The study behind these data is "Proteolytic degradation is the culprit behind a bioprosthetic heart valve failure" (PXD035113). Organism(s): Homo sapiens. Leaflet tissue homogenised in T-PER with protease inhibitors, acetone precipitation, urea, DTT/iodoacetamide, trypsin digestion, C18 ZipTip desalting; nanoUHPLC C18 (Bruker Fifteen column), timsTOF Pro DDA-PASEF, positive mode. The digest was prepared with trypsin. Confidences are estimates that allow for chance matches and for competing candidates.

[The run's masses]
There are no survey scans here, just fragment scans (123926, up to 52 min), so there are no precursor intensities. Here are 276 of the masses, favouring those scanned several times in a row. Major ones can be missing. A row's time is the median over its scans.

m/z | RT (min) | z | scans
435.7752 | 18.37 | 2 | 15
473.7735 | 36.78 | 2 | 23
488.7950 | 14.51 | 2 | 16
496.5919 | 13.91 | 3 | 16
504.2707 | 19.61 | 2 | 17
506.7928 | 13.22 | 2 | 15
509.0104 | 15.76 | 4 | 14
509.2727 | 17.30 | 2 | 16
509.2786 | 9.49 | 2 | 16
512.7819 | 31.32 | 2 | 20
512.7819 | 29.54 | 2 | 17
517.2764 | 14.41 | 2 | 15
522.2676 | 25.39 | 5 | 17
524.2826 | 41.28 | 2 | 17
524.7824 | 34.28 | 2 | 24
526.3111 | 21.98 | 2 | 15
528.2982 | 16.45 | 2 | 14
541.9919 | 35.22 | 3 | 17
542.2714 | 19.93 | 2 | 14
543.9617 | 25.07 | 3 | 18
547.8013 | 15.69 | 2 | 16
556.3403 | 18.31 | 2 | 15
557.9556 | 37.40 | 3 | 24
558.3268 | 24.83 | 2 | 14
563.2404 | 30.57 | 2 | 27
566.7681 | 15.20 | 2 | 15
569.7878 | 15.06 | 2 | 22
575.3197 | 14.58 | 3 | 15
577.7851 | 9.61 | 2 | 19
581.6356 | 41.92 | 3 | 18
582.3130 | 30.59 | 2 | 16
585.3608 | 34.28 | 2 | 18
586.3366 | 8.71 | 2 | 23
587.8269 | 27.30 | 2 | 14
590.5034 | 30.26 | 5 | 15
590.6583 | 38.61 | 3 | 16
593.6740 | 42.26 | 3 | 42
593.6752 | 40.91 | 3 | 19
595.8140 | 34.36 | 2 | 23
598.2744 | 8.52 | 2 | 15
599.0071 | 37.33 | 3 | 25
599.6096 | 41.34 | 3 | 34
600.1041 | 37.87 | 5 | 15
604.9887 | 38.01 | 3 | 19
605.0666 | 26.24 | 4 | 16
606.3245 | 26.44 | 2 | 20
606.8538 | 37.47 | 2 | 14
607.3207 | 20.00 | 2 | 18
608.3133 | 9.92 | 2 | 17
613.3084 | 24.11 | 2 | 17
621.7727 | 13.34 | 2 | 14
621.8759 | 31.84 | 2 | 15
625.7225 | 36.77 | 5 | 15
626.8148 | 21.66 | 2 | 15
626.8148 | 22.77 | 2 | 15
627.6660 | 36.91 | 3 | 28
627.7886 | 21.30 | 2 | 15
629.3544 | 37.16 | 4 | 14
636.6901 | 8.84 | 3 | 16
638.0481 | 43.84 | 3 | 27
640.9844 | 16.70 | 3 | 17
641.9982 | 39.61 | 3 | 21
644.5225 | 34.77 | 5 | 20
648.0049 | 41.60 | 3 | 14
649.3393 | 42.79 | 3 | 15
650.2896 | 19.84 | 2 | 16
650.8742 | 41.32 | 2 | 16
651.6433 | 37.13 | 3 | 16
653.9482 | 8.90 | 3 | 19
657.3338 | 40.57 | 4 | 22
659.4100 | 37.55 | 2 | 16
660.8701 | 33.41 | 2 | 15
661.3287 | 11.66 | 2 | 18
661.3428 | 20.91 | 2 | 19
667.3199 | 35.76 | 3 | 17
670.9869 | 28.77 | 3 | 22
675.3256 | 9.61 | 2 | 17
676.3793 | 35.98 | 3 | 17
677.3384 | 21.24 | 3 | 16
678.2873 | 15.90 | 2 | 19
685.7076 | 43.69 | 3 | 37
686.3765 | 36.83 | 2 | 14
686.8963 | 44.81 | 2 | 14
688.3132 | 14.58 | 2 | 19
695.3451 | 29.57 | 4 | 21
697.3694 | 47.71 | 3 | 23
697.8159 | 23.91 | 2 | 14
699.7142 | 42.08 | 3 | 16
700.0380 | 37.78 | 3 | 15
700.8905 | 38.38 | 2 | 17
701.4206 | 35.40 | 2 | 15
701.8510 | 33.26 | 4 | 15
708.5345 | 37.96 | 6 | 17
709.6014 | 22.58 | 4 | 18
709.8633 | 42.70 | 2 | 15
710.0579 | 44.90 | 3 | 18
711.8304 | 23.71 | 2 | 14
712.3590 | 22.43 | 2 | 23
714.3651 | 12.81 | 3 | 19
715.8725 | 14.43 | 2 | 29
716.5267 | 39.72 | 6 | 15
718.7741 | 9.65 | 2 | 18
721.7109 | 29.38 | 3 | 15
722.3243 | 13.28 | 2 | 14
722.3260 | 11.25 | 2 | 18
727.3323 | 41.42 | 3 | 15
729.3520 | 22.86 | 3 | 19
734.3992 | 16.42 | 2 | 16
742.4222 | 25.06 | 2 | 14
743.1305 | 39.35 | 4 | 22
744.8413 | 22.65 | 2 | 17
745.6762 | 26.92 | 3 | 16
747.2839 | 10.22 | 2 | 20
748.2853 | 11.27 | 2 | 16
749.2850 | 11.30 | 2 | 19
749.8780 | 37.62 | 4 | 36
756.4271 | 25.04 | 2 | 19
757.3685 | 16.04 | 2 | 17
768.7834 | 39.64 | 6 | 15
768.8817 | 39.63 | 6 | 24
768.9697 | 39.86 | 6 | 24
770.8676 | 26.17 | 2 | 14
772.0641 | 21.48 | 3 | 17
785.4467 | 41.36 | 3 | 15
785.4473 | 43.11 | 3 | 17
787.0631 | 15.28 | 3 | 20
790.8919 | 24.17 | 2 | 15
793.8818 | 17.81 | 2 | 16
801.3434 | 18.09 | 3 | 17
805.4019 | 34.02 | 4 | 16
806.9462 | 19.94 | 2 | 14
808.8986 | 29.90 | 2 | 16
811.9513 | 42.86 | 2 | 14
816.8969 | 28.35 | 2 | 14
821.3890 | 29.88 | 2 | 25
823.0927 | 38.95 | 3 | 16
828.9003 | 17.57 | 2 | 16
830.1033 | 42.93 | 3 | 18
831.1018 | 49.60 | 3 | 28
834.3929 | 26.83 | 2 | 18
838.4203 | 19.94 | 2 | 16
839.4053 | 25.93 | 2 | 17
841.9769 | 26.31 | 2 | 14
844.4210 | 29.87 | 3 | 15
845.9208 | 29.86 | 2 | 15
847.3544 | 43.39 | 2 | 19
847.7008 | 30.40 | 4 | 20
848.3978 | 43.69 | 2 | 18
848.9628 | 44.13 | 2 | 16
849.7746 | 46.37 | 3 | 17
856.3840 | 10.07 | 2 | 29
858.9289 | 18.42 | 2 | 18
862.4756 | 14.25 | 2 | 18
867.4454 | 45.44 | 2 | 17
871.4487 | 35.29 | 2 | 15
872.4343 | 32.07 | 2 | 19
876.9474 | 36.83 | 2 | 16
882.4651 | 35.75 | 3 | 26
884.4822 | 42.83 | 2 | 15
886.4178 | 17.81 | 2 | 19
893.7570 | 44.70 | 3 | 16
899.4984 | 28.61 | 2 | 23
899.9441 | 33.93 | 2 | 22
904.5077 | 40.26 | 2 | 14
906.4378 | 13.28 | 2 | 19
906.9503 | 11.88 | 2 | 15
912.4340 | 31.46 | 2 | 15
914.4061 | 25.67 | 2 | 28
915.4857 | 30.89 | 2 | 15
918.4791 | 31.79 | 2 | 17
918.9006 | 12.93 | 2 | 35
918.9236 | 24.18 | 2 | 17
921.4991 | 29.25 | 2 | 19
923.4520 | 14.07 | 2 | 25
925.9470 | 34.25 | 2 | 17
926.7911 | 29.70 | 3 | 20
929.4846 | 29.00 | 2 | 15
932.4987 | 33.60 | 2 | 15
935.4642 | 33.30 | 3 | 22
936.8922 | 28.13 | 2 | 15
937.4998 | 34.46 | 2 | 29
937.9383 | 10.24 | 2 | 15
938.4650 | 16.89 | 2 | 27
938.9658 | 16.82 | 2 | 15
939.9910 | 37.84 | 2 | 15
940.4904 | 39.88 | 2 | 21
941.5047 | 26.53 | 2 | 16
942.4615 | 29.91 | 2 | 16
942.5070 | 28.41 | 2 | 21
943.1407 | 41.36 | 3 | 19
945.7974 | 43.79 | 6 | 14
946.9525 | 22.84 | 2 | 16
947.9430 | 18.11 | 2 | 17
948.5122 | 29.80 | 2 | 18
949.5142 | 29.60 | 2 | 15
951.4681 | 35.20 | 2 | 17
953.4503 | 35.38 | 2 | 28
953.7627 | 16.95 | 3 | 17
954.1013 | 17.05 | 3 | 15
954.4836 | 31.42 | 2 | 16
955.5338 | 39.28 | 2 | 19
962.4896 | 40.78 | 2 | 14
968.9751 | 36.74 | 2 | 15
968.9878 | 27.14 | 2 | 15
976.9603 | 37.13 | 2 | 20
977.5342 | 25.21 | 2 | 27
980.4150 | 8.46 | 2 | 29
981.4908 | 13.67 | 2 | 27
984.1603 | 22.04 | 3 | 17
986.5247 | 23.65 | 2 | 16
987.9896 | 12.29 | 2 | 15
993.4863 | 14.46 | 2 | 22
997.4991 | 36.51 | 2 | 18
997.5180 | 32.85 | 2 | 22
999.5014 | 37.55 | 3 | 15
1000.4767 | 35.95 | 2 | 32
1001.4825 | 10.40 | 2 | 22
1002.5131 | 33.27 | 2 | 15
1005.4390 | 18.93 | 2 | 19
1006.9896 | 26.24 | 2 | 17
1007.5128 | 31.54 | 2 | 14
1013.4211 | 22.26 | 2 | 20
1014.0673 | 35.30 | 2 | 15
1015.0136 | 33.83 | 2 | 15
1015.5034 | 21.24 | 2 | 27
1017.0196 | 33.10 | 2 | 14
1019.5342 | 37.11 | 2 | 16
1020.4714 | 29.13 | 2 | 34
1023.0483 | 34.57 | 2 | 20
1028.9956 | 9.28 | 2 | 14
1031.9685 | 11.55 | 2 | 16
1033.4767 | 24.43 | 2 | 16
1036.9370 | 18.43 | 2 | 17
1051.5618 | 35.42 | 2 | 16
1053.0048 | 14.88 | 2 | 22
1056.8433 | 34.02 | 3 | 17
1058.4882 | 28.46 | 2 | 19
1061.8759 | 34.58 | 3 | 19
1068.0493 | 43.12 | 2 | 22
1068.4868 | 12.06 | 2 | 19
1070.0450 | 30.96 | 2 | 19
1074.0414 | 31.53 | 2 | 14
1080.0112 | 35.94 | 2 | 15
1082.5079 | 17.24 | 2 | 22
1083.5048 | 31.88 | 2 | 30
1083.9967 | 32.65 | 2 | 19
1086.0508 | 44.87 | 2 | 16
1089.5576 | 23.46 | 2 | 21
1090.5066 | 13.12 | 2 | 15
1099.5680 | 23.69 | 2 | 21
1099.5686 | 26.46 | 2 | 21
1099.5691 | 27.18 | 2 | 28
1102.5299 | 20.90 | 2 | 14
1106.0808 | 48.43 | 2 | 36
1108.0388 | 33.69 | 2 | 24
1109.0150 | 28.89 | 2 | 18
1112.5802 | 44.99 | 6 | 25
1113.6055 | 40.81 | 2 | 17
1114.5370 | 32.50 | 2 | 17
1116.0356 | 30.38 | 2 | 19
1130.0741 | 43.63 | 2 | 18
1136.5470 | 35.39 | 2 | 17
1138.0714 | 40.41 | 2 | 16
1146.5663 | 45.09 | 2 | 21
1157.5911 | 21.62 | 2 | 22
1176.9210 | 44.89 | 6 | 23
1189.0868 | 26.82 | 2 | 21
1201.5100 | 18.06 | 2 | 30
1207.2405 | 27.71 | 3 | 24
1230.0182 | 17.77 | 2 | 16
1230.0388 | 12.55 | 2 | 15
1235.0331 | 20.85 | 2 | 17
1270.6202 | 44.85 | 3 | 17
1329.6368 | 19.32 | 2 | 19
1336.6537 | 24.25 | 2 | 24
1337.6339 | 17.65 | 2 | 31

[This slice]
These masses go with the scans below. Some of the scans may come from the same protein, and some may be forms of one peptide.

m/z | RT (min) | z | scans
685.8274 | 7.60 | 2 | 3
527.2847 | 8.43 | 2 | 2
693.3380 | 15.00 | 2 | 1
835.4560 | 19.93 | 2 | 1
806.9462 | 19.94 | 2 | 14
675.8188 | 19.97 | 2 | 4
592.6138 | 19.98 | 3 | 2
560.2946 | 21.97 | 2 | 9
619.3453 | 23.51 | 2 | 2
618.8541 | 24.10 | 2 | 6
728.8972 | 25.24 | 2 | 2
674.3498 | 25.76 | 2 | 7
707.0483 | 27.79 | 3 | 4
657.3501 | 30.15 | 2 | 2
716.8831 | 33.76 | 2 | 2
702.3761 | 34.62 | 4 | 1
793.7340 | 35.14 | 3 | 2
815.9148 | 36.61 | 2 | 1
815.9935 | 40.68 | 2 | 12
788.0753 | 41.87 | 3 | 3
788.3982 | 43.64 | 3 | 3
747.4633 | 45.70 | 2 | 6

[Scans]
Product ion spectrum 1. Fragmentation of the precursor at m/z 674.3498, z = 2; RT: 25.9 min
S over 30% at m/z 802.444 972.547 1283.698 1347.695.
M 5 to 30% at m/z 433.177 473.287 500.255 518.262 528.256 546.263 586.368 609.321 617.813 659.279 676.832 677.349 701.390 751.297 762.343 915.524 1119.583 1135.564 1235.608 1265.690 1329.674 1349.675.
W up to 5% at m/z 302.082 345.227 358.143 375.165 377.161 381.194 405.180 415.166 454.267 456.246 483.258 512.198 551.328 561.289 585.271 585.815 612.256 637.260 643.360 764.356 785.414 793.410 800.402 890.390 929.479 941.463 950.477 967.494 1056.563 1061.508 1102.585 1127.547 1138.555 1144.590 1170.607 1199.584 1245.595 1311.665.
Marked peaks:
ion	m/z
y3	345.227
b3-H2O	358.143
a4	405.180
b4-H2O	415.166
b4	433.177
y4	473.287
a5	518.262
b5-H2O	528.256
b5	546.263
y11-CH4SO²⁺	585.815
y5	586.368
y11²⁺	617.813
y6	701.390
b7	762.343
y7-NH3	785.414
y7	802.444
y8	915.524
y9	972.547
y10	1119.583
precursor	1347.695
Proposed sequence: LN[Deamidated]M[Oxidation]GITDLQGLR
Certainty: 99%

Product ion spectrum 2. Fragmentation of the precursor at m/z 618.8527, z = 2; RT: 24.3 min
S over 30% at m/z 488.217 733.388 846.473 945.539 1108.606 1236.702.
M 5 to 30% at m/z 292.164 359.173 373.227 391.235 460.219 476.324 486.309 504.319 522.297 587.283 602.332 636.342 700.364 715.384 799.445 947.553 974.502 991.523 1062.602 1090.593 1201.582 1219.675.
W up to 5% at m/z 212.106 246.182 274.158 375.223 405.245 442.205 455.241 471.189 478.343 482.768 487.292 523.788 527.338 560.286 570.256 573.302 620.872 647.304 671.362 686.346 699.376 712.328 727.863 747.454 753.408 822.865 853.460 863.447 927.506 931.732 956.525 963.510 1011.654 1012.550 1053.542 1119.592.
Marked peaks:
ion	m/z
y2	246.182
b2-H2O	274.158
b2	292.164
internal-PNF	359.173
b3-H2O	373.227
y3	375.223
b3	391.235
a4	476.324
b4-H2O	486.309
b4-NH3	487.292
internal-PNFE	488.217
b4	504.319
y4	522.297
internal-PNFEV	587.283
y5	636.342
y6-H2O	715.384
y6	733.388
y7	846.473
y8	945.539
b8-NH3	974.502
b8	991.523
a9	1062.602
b9	1090.593
y9	1108.606
precursor	1236.702
Proposed sequence: KYVLPNFEVK
Certainty: 99%

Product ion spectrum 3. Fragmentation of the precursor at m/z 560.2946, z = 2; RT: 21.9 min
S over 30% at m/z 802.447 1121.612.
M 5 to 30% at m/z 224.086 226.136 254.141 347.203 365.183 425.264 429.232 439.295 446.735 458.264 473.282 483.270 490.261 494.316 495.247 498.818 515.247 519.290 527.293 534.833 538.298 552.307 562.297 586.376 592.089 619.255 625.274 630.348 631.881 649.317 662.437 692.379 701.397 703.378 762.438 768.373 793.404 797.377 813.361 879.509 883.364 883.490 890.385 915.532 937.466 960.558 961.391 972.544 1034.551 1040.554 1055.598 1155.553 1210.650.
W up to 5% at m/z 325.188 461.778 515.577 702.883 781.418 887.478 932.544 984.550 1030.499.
Relative to scan 1, the neutral mass is about 228.11 Da lighter. Recurring here: that scan's y4, y5, y6, y7, y8 and y9.
Marked peaks:
ion	m/z
y8²⁺	458.264
y4	473.282
y5	586.376
y6	701.397
y7	802.447
y8	915.532
y9	972.544
Proposed sequence: M[Oxidation]GITDLQGLR
Certainty: 99%

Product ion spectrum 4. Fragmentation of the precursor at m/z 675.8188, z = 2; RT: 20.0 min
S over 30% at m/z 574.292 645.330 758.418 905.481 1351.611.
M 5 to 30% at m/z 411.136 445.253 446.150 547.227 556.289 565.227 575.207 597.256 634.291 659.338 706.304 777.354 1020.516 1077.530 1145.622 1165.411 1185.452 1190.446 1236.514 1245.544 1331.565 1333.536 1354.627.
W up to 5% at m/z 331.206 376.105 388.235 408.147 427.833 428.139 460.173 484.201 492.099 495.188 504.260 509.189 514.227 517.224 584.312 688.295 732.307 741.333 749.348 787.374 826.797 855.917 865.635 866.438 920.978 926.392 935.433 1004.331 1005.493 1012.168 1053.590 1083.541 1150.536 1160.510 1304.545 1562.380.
Marked peaks:
ion	m/z
y3	331.206
y4	388.235
b5-H2O	428.139
y5	445.253
b5	446.150
y6-H2O	556.289
y6	574.292
b6-H2O	575.207
y7	645.330
b7-H2O	688.295
b7	706.304
a8	749.348
y8	758.418
b8	777.354
y9	905.481
y10	1020.516
y11	1077.530
Proposed sequence: SGEGDFLAEGGGVR
Certainty: 99%

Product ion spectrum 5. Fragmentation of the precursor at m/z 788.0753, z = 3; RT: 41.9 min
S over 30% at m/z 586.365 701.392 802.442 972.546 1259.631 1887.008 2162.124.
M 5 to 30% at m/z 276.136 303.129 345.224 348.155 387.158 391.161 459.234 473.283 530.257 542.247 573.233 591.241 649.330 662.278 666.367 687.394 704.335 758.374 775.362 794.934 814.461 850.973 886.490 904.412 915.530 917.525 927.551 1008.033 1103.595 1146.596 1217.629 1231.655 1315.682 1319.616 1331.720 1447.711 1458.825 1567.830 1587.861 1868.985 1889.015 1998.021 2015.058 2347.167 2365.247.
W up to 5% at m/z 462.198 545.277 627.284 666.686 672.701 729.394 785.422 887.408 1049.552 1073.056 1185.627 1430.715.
Compared with scan 3, the neutral mass is about 1242.63 Da heavier. Shared peaks include that scan's y4, y5, y6, y7, y8 and y9.
Marked peaks:
ion	m/z
internal-FQ	276.136
y3	345.224
b3	348.155
internal-FQD	391.161
internal-FQDA	462.198
y4	473.283
b5-H2O	573.233
y5	586.365
b5	591.241
b6	662.278
y6	701.392
b7	775.362
y7-NH3	785.422
y7	802.442
y15²⁺	850.973
y16²⁺	886.490
b8	904.412
y8	915.530
y9	972.546
y18²⁺	1008.033
y19-NH3²⁺	1073.056
y10	1103.595
y11	1217.629
b11	1259.631
y14	1587.861
y17-H2O	1868.985
y17	1887.008
y18-NH3	1998.021
y18	2015.058
y19	2162.124
Proposed sequence: AEFQDALEKLNMGITDLQGLR
Certainty: 99%

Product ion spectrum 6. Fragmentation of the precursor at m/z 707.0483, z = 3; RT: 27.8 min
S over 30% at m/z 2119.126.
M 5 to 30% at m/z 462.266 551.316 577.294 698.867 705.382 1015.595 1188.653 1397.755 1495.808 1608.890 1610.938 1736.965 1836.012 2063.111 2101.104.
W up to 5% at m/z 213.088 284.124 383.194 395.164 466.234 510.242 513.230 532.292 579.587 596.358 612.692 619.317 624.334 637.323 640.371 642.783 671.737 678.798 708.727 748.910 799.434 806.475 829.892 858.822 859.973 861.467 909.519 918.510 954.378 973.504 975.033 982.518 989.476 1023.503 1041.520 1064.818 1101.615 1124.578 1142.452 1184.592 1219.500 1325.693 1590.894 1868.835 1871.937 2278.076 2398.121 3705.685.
Marked peaks:
ion	m/z
b3	284.124
b4	383.194
y4	462.266
y9²⁺	551.316
y5	577.294
b6	624.334
y12²⁺	698.867
y6	705.382
y15-H2O²⁺	859.973
y16-H2O²⁺	909.519
y16²⁺	918.510
y9	1101.615
y10	1188.653
y11	1325.693
y13	1495.808
y14-H2O	1590.894
y14	1608.890
y15	1736.965
y16	1836.012
precursor	2119.126
Proposed sequence: GPEVQLVAHSPWLKDSLSR
Certainty: 99%

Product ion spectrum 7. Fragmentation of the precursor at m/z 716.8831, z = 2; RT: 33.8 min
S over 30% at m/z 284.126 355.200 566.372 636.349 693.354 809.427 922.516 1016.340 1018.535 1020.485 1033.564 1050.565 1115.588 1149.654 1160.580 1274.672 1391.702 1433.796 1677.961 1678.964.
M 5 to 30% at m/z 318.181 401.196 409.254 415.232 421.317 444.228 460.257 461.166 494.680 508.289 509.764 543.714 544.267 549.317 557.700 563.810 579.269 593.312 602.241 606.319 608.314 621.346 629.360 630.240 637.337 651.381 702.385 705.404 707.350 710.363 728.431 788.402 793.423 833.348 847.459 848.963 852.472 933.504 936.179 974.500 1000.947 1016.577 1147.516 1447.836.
Against scan 6, the neutral mass is about 686.37 Da lighter. Shared peaks include scan 6's b3. Moved by the same mass: that scan's y13 to 809.427 (y7 here), y14 to 922.516 (y8 here), y16 to 1149.654 (y10 here).
Marked peaks:
ion	m/z
b3	284.126
y2	318.181
y3	415.232
b10²⁺	509.764
b6-H2O	606.319
b7-H2O	705.404
y6	710.363
y7	809.427
y8	922.516
b10	1018.535
y9-NH3	1033.564
y9	1050.565
b11	1115.588
y10	1149.654
Proposed sequence: GPEVQLVAHSPWL
Certainty: 99%

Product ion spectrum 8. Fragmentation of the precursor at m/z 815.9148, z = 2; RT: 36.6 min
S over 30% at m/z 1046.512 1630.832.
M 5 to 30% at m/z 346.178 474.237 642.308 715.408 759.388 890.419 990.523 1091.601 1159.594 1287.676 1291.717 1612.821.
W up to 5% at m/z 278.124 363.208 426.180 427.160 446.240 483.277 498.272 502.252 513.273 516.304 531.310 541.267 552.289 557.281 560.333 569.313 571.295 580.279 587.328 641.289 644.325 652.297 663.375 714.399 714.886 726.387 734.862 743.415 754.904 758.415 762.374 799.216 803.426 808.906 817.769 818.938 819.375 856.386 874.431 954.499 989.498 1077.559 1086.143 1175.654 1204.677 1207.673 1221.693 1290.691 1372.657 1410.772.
Marked peaks:
ion	m/z
b4	427.160
b6	641.289
y12²⁺	714.886
y13²⁺	758.415
y8	990.523
y9	1091.601
y10	1204.677
y11	1291.717
y12-H2O	1410.772
precursor	1630.832
Proposed sequence: DSHSLTTN[Deamidated]IMEILR
Certainty: 25%
Not ruled out: anything else, 75%

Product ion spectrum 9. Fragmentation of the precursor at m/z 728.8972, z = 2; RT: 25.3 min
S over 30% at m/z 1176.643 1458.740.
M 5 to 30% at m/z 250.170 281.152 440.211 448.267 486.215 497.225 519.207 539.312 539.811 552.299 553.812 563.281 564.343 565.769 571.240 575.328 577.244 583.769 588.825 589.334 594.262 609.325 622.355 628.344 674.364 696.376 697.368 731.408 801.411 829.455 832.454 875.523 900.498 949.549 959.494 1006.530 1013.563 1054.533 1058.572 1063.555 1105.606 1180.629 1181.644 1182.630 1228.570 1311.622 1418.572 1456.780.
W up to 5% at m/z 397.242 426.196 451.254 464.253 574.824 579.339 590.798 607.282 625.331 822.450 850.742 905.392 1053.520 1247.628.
Marked peaks:
ion	m/z
y2	281.152
b3	440.211
y4	451.254
b11²⁺	588.825
b5	625.331
y8	832.454
b9	1006.530
b10	1105.606
b11	1176.643
y11	1180.629
precursor	1456.780
Proposed sequence: YIYGKPVQGVAYV
Certainty: 98%

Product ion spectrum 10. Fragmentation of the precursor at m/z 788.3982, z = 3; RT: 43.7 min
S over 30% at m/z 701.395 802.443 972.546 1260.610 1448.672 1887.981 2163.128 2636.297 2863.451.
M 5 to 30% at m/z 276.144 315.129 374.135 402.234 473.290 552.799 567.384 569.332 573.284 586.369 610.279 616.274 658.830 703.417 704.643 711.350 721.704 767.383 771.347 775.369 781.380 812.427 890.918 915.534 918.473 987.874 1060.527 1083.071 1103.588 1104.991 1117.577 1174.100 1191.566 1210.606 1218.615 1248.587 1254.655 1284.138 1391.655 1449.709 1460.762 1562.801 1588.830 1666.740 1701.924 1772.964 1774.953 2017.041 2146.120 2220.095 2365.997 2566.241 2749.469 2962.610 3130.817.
Compared with scan 5, this peptide measures about 0.97 Da heavier. Shared peaks include that scan's b7, y4, y5, y6, y7, y8, y9 and y10. Moved by the same mass: scan 5's b11 to 1260.610, y11 to 1218.615, y14 to 1588.830, y17 to 1887.981, y19 to 2163.128.
Marked peaks:
ion	m/z
internal-QDA	315.129
y4	473.290
y5	586.369
y6	701.395
b7	775.369
b14²⁺	781.380
y7	802.443
y8	915.534
y9	972.546
y10	1103.588
y11	1218.615
b11	1260.610
b12	1391.655
b13	1448.672
y14	1588.830
y15	1701.924
y16	1772.964
y17	1887.981
y19	2163.128
Proposed sequence: AEFQDALEKLN[Deamidated]MGITDLQGLR
Certainty: 99%

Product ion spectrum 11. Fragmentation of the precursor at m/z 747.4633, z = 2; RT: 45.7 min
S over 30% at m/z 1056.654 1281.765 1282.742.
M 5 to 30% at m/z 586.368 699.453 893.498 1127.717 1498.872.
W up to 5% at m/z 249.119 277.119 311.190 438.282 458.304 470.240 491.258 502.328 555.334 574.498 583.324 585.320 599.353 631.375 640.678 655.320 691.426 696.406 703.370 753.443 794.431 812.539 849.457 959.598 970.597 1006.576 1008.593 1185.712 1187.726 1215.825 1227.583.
Marked peaks:
ion	m/z
y4	458.304
internal-PGAPF	470.240
internal-PGAPFL	583.324
y5	586.368
internal-PFLLQ	599.353
y6	699.453
y7	812.539
y8	959.598
y9	1056.654
y12	1281.765
Proposed sequence: LVPGAPFLLQALVR
Certainty: 99%

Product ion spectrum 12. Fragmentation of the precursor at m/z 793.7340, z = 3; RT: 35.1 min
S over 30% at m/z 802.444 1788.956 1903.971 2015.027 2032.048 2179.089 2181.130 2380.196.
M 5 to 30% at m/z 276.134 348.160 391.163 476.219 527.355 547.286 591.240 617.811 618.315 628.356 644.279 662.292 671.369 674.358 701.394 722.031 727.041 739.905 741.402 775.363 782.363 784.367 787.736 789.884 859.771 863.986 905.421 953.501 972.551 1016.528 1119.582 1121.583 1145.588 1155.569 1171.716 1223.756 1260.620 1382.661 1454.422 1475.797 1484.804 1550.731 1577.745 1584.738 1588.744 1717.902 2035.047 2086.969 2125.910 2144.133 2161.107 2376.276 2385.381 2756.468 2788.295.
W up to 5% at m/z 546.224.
Compared with scan 10, the neutral mass is about 16.01 Da heavier. Shared peaks include scan 10's b7, b11, y6, y7 and y9. Shifted by that mass: scan 10's y10 to 1119.582, y15 to 1717.902, y16 to 1788.956, y17 to 1903.971, y19 to 2179.089.
Marked peaks:
ion	m/z
internal-FQ	276.134
b3	348.160
internal-FQD	391.163
b4	476.219
b5	591.240
y11²⁺	617.811
b6-H2O	644.279
y12²⁺	674.358
y6	701.394
y19³⁺	727.041
b7	775.363
precursor-H2O³⁺	787.736
y7	802.444
y9	972.551
y18²⁺	1016.528
y10	1119.582
b10	1145.588
b11	1260.620
y13	1475.797
b14	1577.745
y15	1717.902
y16	1788.956
y17	1903.971
y18-NH3	2015.027
y18	2032.048
y19-H2O	2161.107
y19	2179.089
Proposed sequence: AEFQDALEKLN[Deamidated]M[Oxidation]GITDLQGLR
Certainty: 99%

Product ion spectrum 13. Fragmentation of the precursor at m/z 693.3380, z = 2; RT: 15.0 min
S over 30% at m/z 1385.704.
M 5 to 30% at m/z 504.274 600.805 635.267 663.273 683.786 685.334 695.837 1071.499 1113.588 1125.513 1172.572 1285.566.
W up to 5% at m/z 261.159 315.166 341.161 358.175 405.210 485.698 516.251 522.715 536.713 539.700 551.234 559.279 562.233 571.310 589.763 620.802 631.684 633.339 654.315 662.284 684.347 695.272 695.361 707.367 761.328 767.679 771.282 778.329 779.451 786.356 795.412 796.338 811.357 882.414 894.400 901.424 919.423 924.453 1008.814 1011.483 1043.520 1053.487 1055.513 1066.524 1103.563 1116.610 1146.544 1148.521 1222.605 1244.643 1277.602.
Marked peaks:
ion	m/z
y2	261.159
b3	315.166
y3-H2O	358.175
y4	504.274
precursor-H2O²⁺	684.347
y6	795.412
b7	882.414
y7	924.453
y8-H2O	1053.487
y8	1071.499
b9	1125.513
Proposed sequence: NSLFEYQKN[Deamidated]NK
Certainty: 70%
Not ruled out: NSLFEYQ[Deamidated]KNNK, 5%; anything else, 25%
Too few site-determining ions to place the modification firmly.

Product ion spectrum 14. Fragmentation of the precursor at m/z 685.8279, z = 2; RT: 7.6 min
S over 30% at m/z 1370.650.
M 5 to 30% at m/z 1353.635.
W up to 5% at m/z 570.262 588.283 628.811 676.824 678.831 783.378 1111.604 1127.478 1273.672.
Marked peaks:
ion	m/z
b5	570.262
y5	588.283
y11²⁺	628.811
precursor-H2O²⁺	676.824
b7	783.378
b10	1127.478
precursor	1370.650
Proposed sequence: NPSRN[Deamidated]NVPC[Carbamidomethyl]SPK
Certainty: 75%
Not ruled out: anything else, 25%

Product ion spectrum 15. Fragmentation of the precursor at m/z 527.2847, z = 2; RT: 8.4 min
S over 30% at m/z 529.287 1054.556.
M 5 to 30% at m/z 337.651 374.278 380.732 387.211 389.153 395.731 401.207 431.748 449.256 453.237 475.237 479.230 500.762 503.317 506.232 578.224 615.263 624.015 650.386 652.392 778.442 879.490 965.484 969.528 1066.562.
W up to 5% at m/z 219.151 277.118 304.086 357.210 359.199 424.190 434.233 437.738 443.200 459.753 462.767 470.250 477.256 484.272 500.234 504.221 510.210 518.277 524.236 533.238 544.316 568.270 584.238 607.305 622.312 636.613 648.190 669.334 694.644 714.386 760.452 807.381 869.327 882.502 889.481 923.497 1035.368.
Marked peaks:
ion	m/z
y3	374.278
y4	503.317
precursor-H2O²⁺	518.277
b5-H2O	533.238
y5	650.386
y6	778.442
y7	879.490
Proposed sequence: SSTQFEVKK
Certainty: 99%

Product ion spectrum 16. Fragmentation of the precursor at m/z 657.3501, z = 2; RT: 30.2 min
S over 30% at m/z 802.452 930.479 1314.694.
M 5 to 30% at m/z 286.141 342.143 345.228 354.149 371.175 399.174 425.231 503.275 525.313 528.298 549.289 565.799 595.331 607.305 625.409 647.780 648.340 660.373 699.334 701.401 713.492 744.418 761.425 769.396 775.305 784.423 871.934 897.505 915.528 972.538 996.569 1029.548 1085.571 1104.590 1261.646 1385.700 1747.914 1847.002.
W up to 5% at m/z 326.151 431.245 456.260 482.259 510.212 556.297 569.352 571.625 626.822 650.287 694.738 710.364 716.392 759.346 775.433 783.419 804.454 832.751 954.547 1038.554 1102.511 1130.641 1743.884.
Marked peaks:
ion	m/z
y3	345.228
b4	399.174
y4-NH3	456.260
y5-NH3	569.352
precursor-H2O²⁺	648.340
y6	701.401
y7	802.452
y8	915.528
y9-H2O	954.547
y10-H2O	1085.571
Proposed sequence: LN[Ammonia-loss]MGITDLQGLR
Certainty: 40%
Not ruled out: anything else, 60%

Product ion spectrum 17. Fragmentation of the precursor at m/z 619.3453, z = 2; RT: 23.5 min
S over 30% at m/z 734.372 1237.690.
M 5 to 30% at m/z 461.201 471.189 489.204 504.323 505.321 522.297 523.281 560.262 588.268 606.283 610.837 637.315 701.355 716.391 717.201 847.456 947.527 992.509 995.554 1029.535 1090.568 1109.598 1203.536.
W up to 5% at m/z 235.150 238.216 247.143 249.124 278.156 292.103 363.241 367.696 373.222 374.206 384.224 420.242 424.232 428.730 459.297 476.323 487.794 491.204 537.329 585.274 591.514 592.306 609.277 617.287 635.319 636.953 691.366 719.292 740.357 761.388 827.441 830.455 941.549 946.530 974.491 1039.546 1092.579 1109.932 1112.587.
Against scan 2, this peptide measures about 0.99 Da heavier. The peaks in common include scan 2's b4 and y4. Shifted by that mass: that scan's b8 to 992.509, y5 to 637.315, y6 to 734.372, y7 to 847.456, y8 to 946.530.
Marked peaks:
ion	m/z
a3	363.241
y6²⁺	367.696
b3-H2O	373.222
b3-NH3	374.206
y7²⁺	424.232
a4	476.323
b4	504.323
y4	522.297
internal-PN[Deamidated]FEV	588.268
precursor-NH3²⁺	610.837
y5	637.315
b6	716.391
y6	734.372
y7	847.456
y8	946.530
b8-H2O	974.491
b8	992.509
y9-NH3	1092.579
y9	1109.598
precursor	1237.690
Proposed sequence: KYVLPN[Deamidated]FEVK
Certainty: 99%

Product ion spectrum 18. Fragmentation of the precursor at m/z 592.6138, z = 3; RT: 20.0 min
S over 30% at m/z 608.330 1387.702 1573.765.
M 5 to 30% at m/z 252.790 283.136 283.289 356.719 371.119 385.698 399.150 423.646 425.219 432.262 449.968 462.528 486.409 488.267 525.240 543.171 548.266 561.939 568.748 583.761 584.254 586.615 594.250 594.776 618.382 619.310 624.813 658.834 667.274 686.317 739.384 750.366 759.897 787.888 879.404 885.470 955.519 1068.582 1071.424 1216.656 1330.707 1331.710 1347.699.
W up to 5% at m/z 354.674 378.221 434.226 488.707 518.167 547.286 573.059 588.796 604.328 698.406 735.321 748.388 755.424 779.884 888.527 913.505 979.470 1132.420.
Marked peaks:
ion	m/z
b4-H2O	371.119
y8²⁺	378.221
y9-NH3²⁺	434.226
b6-H2O	543.171
precursor-H2O³⁺	586.615
y12²⁺	608.330
y7	698.406
y15-NH3²⁺	750.366
y8	755.424
y10	955.519
y11	1068.582
y13	1330.707
y13 13C	1331.710
y14	1387.702
y16	1573.765
Proposed sequence: DSGEGDFLAEGGGVRGPR
Certainty: 90%

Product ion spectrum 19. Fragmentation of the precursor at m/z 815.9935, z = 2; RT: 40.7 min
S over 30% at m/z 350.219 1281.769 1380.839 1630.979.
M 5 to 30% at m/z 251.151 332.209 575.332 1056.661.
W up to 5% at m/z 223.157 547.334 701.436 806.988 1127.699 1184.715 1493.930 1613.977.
Marked peaks:
ion	m/z
a2	223.157
b2	251.151
b3-H2O	332.209
b3	350.219
a6	547.334
b6	575.332
precursor-H2O²⁺	806.988
y9	1056.661
y10	1127.699
y11	1184.715
y12	1281.769
y13	1380.839
y14	1493.930
precursor	1630.979
Proposed sequence: HLVPGAPFLLQALVR
Certainty: 90%

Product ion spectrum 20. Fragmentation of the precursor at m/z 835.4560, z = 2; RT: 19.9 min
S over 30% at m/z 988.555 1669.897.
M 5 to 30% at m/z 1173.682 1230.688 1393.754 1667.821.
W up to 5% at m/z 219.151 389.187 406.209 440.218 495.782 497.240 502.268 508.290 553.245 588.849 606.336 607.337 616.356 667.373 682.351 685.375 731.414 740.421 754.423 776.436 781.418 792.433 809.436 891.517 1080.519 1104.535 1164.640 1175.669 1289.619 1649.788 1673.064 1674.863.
Marked peaks:
ion	m/z
internal-YGK[Carbamidomethyl]	406.209
b3	440.218
b4	497.240
y4	508.290
y11-NH3²⁺	607.337
b5	682.351
y7	792.433
y8	891.517
y9	988.555
y10	1173.682
y11	1230.688
y12	1393.754
precursor	1669.897
Proposed sequence: YIYGK[Carbamidomethyl]PVQGVAYVR
Certainty: 90%

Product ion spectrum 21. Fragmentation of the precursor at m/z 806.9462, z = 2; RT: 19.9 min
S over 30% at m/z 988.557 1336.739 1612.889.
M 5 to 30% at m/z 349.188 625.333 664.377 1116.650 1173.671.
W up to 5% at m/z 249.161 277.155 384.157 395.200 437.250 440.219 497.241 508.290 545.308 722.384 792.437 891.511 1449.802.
Relative to scan 20, the neutral mass is about 57.02 Da lighter. The peaks in common include that scan's b3, b4, y4, y7, y8 and y9. Shifted by that mass: that scan's b5 to 625.333, y10 to 1116.650, y11 to 1173.671, y12 to 1336.739.
Marked peaks:
ion	m/z
a2	249.161
b2	277.155
internal-YGK	349.188
y3	437.250
b3	440.219
b4	497.241
y4	508.290
b5	625.333
y6	664.377
b6	722.384
y7	792.437
y8	891.511
y9	988.557
y10	1116.650
y11	1173.671
y12	1336.739
precursor	1612.889
Proposed sequence: YIYGKPVQGVAYVR
Certainty: 99%

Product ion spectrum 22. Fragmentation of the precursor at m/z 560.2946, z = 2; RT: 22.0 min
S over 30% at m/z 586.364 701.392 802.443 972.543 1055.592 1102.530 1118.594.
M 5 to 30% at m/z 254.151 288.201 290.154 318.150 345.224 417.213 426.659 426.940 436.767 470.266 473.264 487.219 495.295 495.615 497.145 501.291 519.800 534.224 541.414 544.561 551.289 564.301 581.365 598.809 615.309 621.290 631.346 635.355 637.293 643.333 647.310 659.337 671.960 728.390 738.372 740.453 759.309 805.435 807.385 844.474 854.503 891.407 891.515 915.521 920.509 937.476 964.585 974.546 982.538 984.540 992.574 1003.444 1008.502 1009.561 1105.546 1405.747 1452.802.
Same precursor as scan 3 and at about the same time. Shared peaks include scan 3's y5, y6, y7, y8 and y9.
Marked peaks:
ion	m/z
b3-CH4SO	254.151
y2	288.201
a3	290.154
b3	318.150
y3	345.224
b5	534.224
precursor-H2O²⁺	551.289
y5	586.364
b6	647.310
y6	701.392
y7	802.443
y8	915.521
y9	972.543
Proposed sequence: M[Oxidation]GITDLQGLR
Certainty: 99%

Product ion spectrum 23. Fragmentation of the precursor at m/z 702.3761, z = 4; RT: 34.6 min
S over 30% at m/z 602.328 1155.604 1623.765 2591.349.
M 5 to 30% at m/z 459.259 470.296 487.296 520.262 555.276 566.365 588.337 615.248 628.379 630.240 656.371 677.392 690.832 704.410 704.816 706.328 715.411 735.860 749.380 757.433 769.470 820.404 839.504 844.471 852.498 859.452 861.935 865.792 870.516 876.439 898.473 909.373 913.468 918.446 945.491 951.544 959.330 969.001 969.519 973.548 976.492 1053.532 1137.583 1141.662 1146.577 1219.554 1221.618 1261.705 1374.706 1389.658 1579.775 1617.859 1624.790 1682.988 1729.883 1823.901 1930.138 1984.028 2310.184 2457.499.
Marked peaks:
ion	m/z
y4	487.296
internal-PYILT	588.337
y5	602.328
y6	715.411
b7	757.433
b8-H2O	852.498
y15²⁺	861.935
b8	870.516
y24³⁺	898.473
y17²⁺	969.001
y20-H2O²⁺	1146.577
y20²⁺	1155.604
y10	1219.554
y14	1623.765
y16	1823.901
y20	2310.184
Proposed sequence: ITPGKPYILTVPGHLDEMQ[Deamidated]LDIQAR
Certainty: 80%
Not ruled out: anything else, 20%

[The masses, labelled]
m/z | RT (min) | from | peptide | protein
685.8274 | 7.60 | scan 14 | NPSRN[Deamidated]NVPC[Carbamidomethyl]SPK (uncertain) | C4B (or a close relative), if the peptide is right
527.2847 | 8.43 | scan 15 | SSTQFEVKK | C4B (or a close relative)
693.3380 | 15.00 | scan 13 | NSLFEYQKN[Deamidated]NK (uncertain) | FGA, if the peptide is right
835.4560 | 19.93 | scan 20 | YIYGK[Carbamidomethyl]PVQGVAYVR | C4B (or a close relative)
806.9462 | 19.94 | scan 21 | YIYGKPVQGVAYVR | C4B (or a close relative)
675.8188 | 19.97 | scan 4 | SGEGDFLAEGGGVR | FGA
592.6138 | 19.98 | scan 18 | DSGEGDFLAEGGGVRGPR | FGA
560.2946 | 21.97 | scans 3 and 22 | M[Oxidation]GITDLQGLR | C4B (or a close relative)
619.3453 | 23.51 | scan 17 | KYVLPN[Deamidated]FEVK | C4B (or a close relative)
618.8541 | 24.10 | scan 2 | KYVLPNFEVK | C4B (or a close relative)
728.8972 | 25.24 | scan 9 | YIYGKPVQGVAYV | C4B (or a close relative)
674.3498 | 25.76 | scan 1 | LN[Deamidated]M[Oxidation]GITDLQGLR | C4B (or a close relative)
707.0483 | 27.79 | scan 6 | GPEVQLVAHSPWLKDSLSR | C4B (or a close relative)
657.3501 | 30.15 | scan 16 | LN[Ammonia-loss]MGITDLQGLR (only a guess) | C4B (or a close relative), if the peptide is right
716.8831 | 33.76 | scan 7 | GPEVQLVAHSPWL | C4B (or a close relative)
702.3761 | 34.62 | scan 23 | ITPGKPYILTVPGHLDEMQ[Deamidated]LDIQAR (uncertain) | C4B (or a close relative), if the peptide is right
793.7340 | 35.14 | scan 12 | AEFQDALEKLN[Deamidated]M[Oxidation]GITDLQGLR | C4B (or a close relative)
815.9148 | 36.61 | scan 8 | DSHSLTTN[Deamidated]IMEILR (only a guess) | FGA, if the peptide is right
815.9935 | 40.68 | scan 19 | HLVPGAPFLLQALVR | C4B (or a close relative)
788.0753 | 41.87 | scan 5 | AEFQDALEKLNMGITDLQGLR | C4B (or a close relative)
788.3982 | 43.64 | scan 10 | AEFQDALEKLN[Deamidated]MGITDLQGLR | C4B (or a close relative)
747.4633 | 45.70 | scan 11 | LVPGAPFLLQALVR | C4B (or a close relative)

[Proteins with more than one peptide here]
- Scans 1, 2, 3, 5, 6, 7, 9, 10, 11, 12, 15, 17, 19, 20, 21 and 22: 11 peptides of Complement C4-B (C4B, P0C0L5). These scans cover residues 105-123, 227-244, 270-283, 317-337 and 377-391 of its 1744 residues. Each could also come from a close relative. Scans 14, 16 and 23 may belong here too.
- Scans 4 and 18: 2 peptides of Fibrinogen alpha chain (FGA, P02671). These scans cover residues 21-38 of its 866 residues. Scans 8 and 13 may belong here too.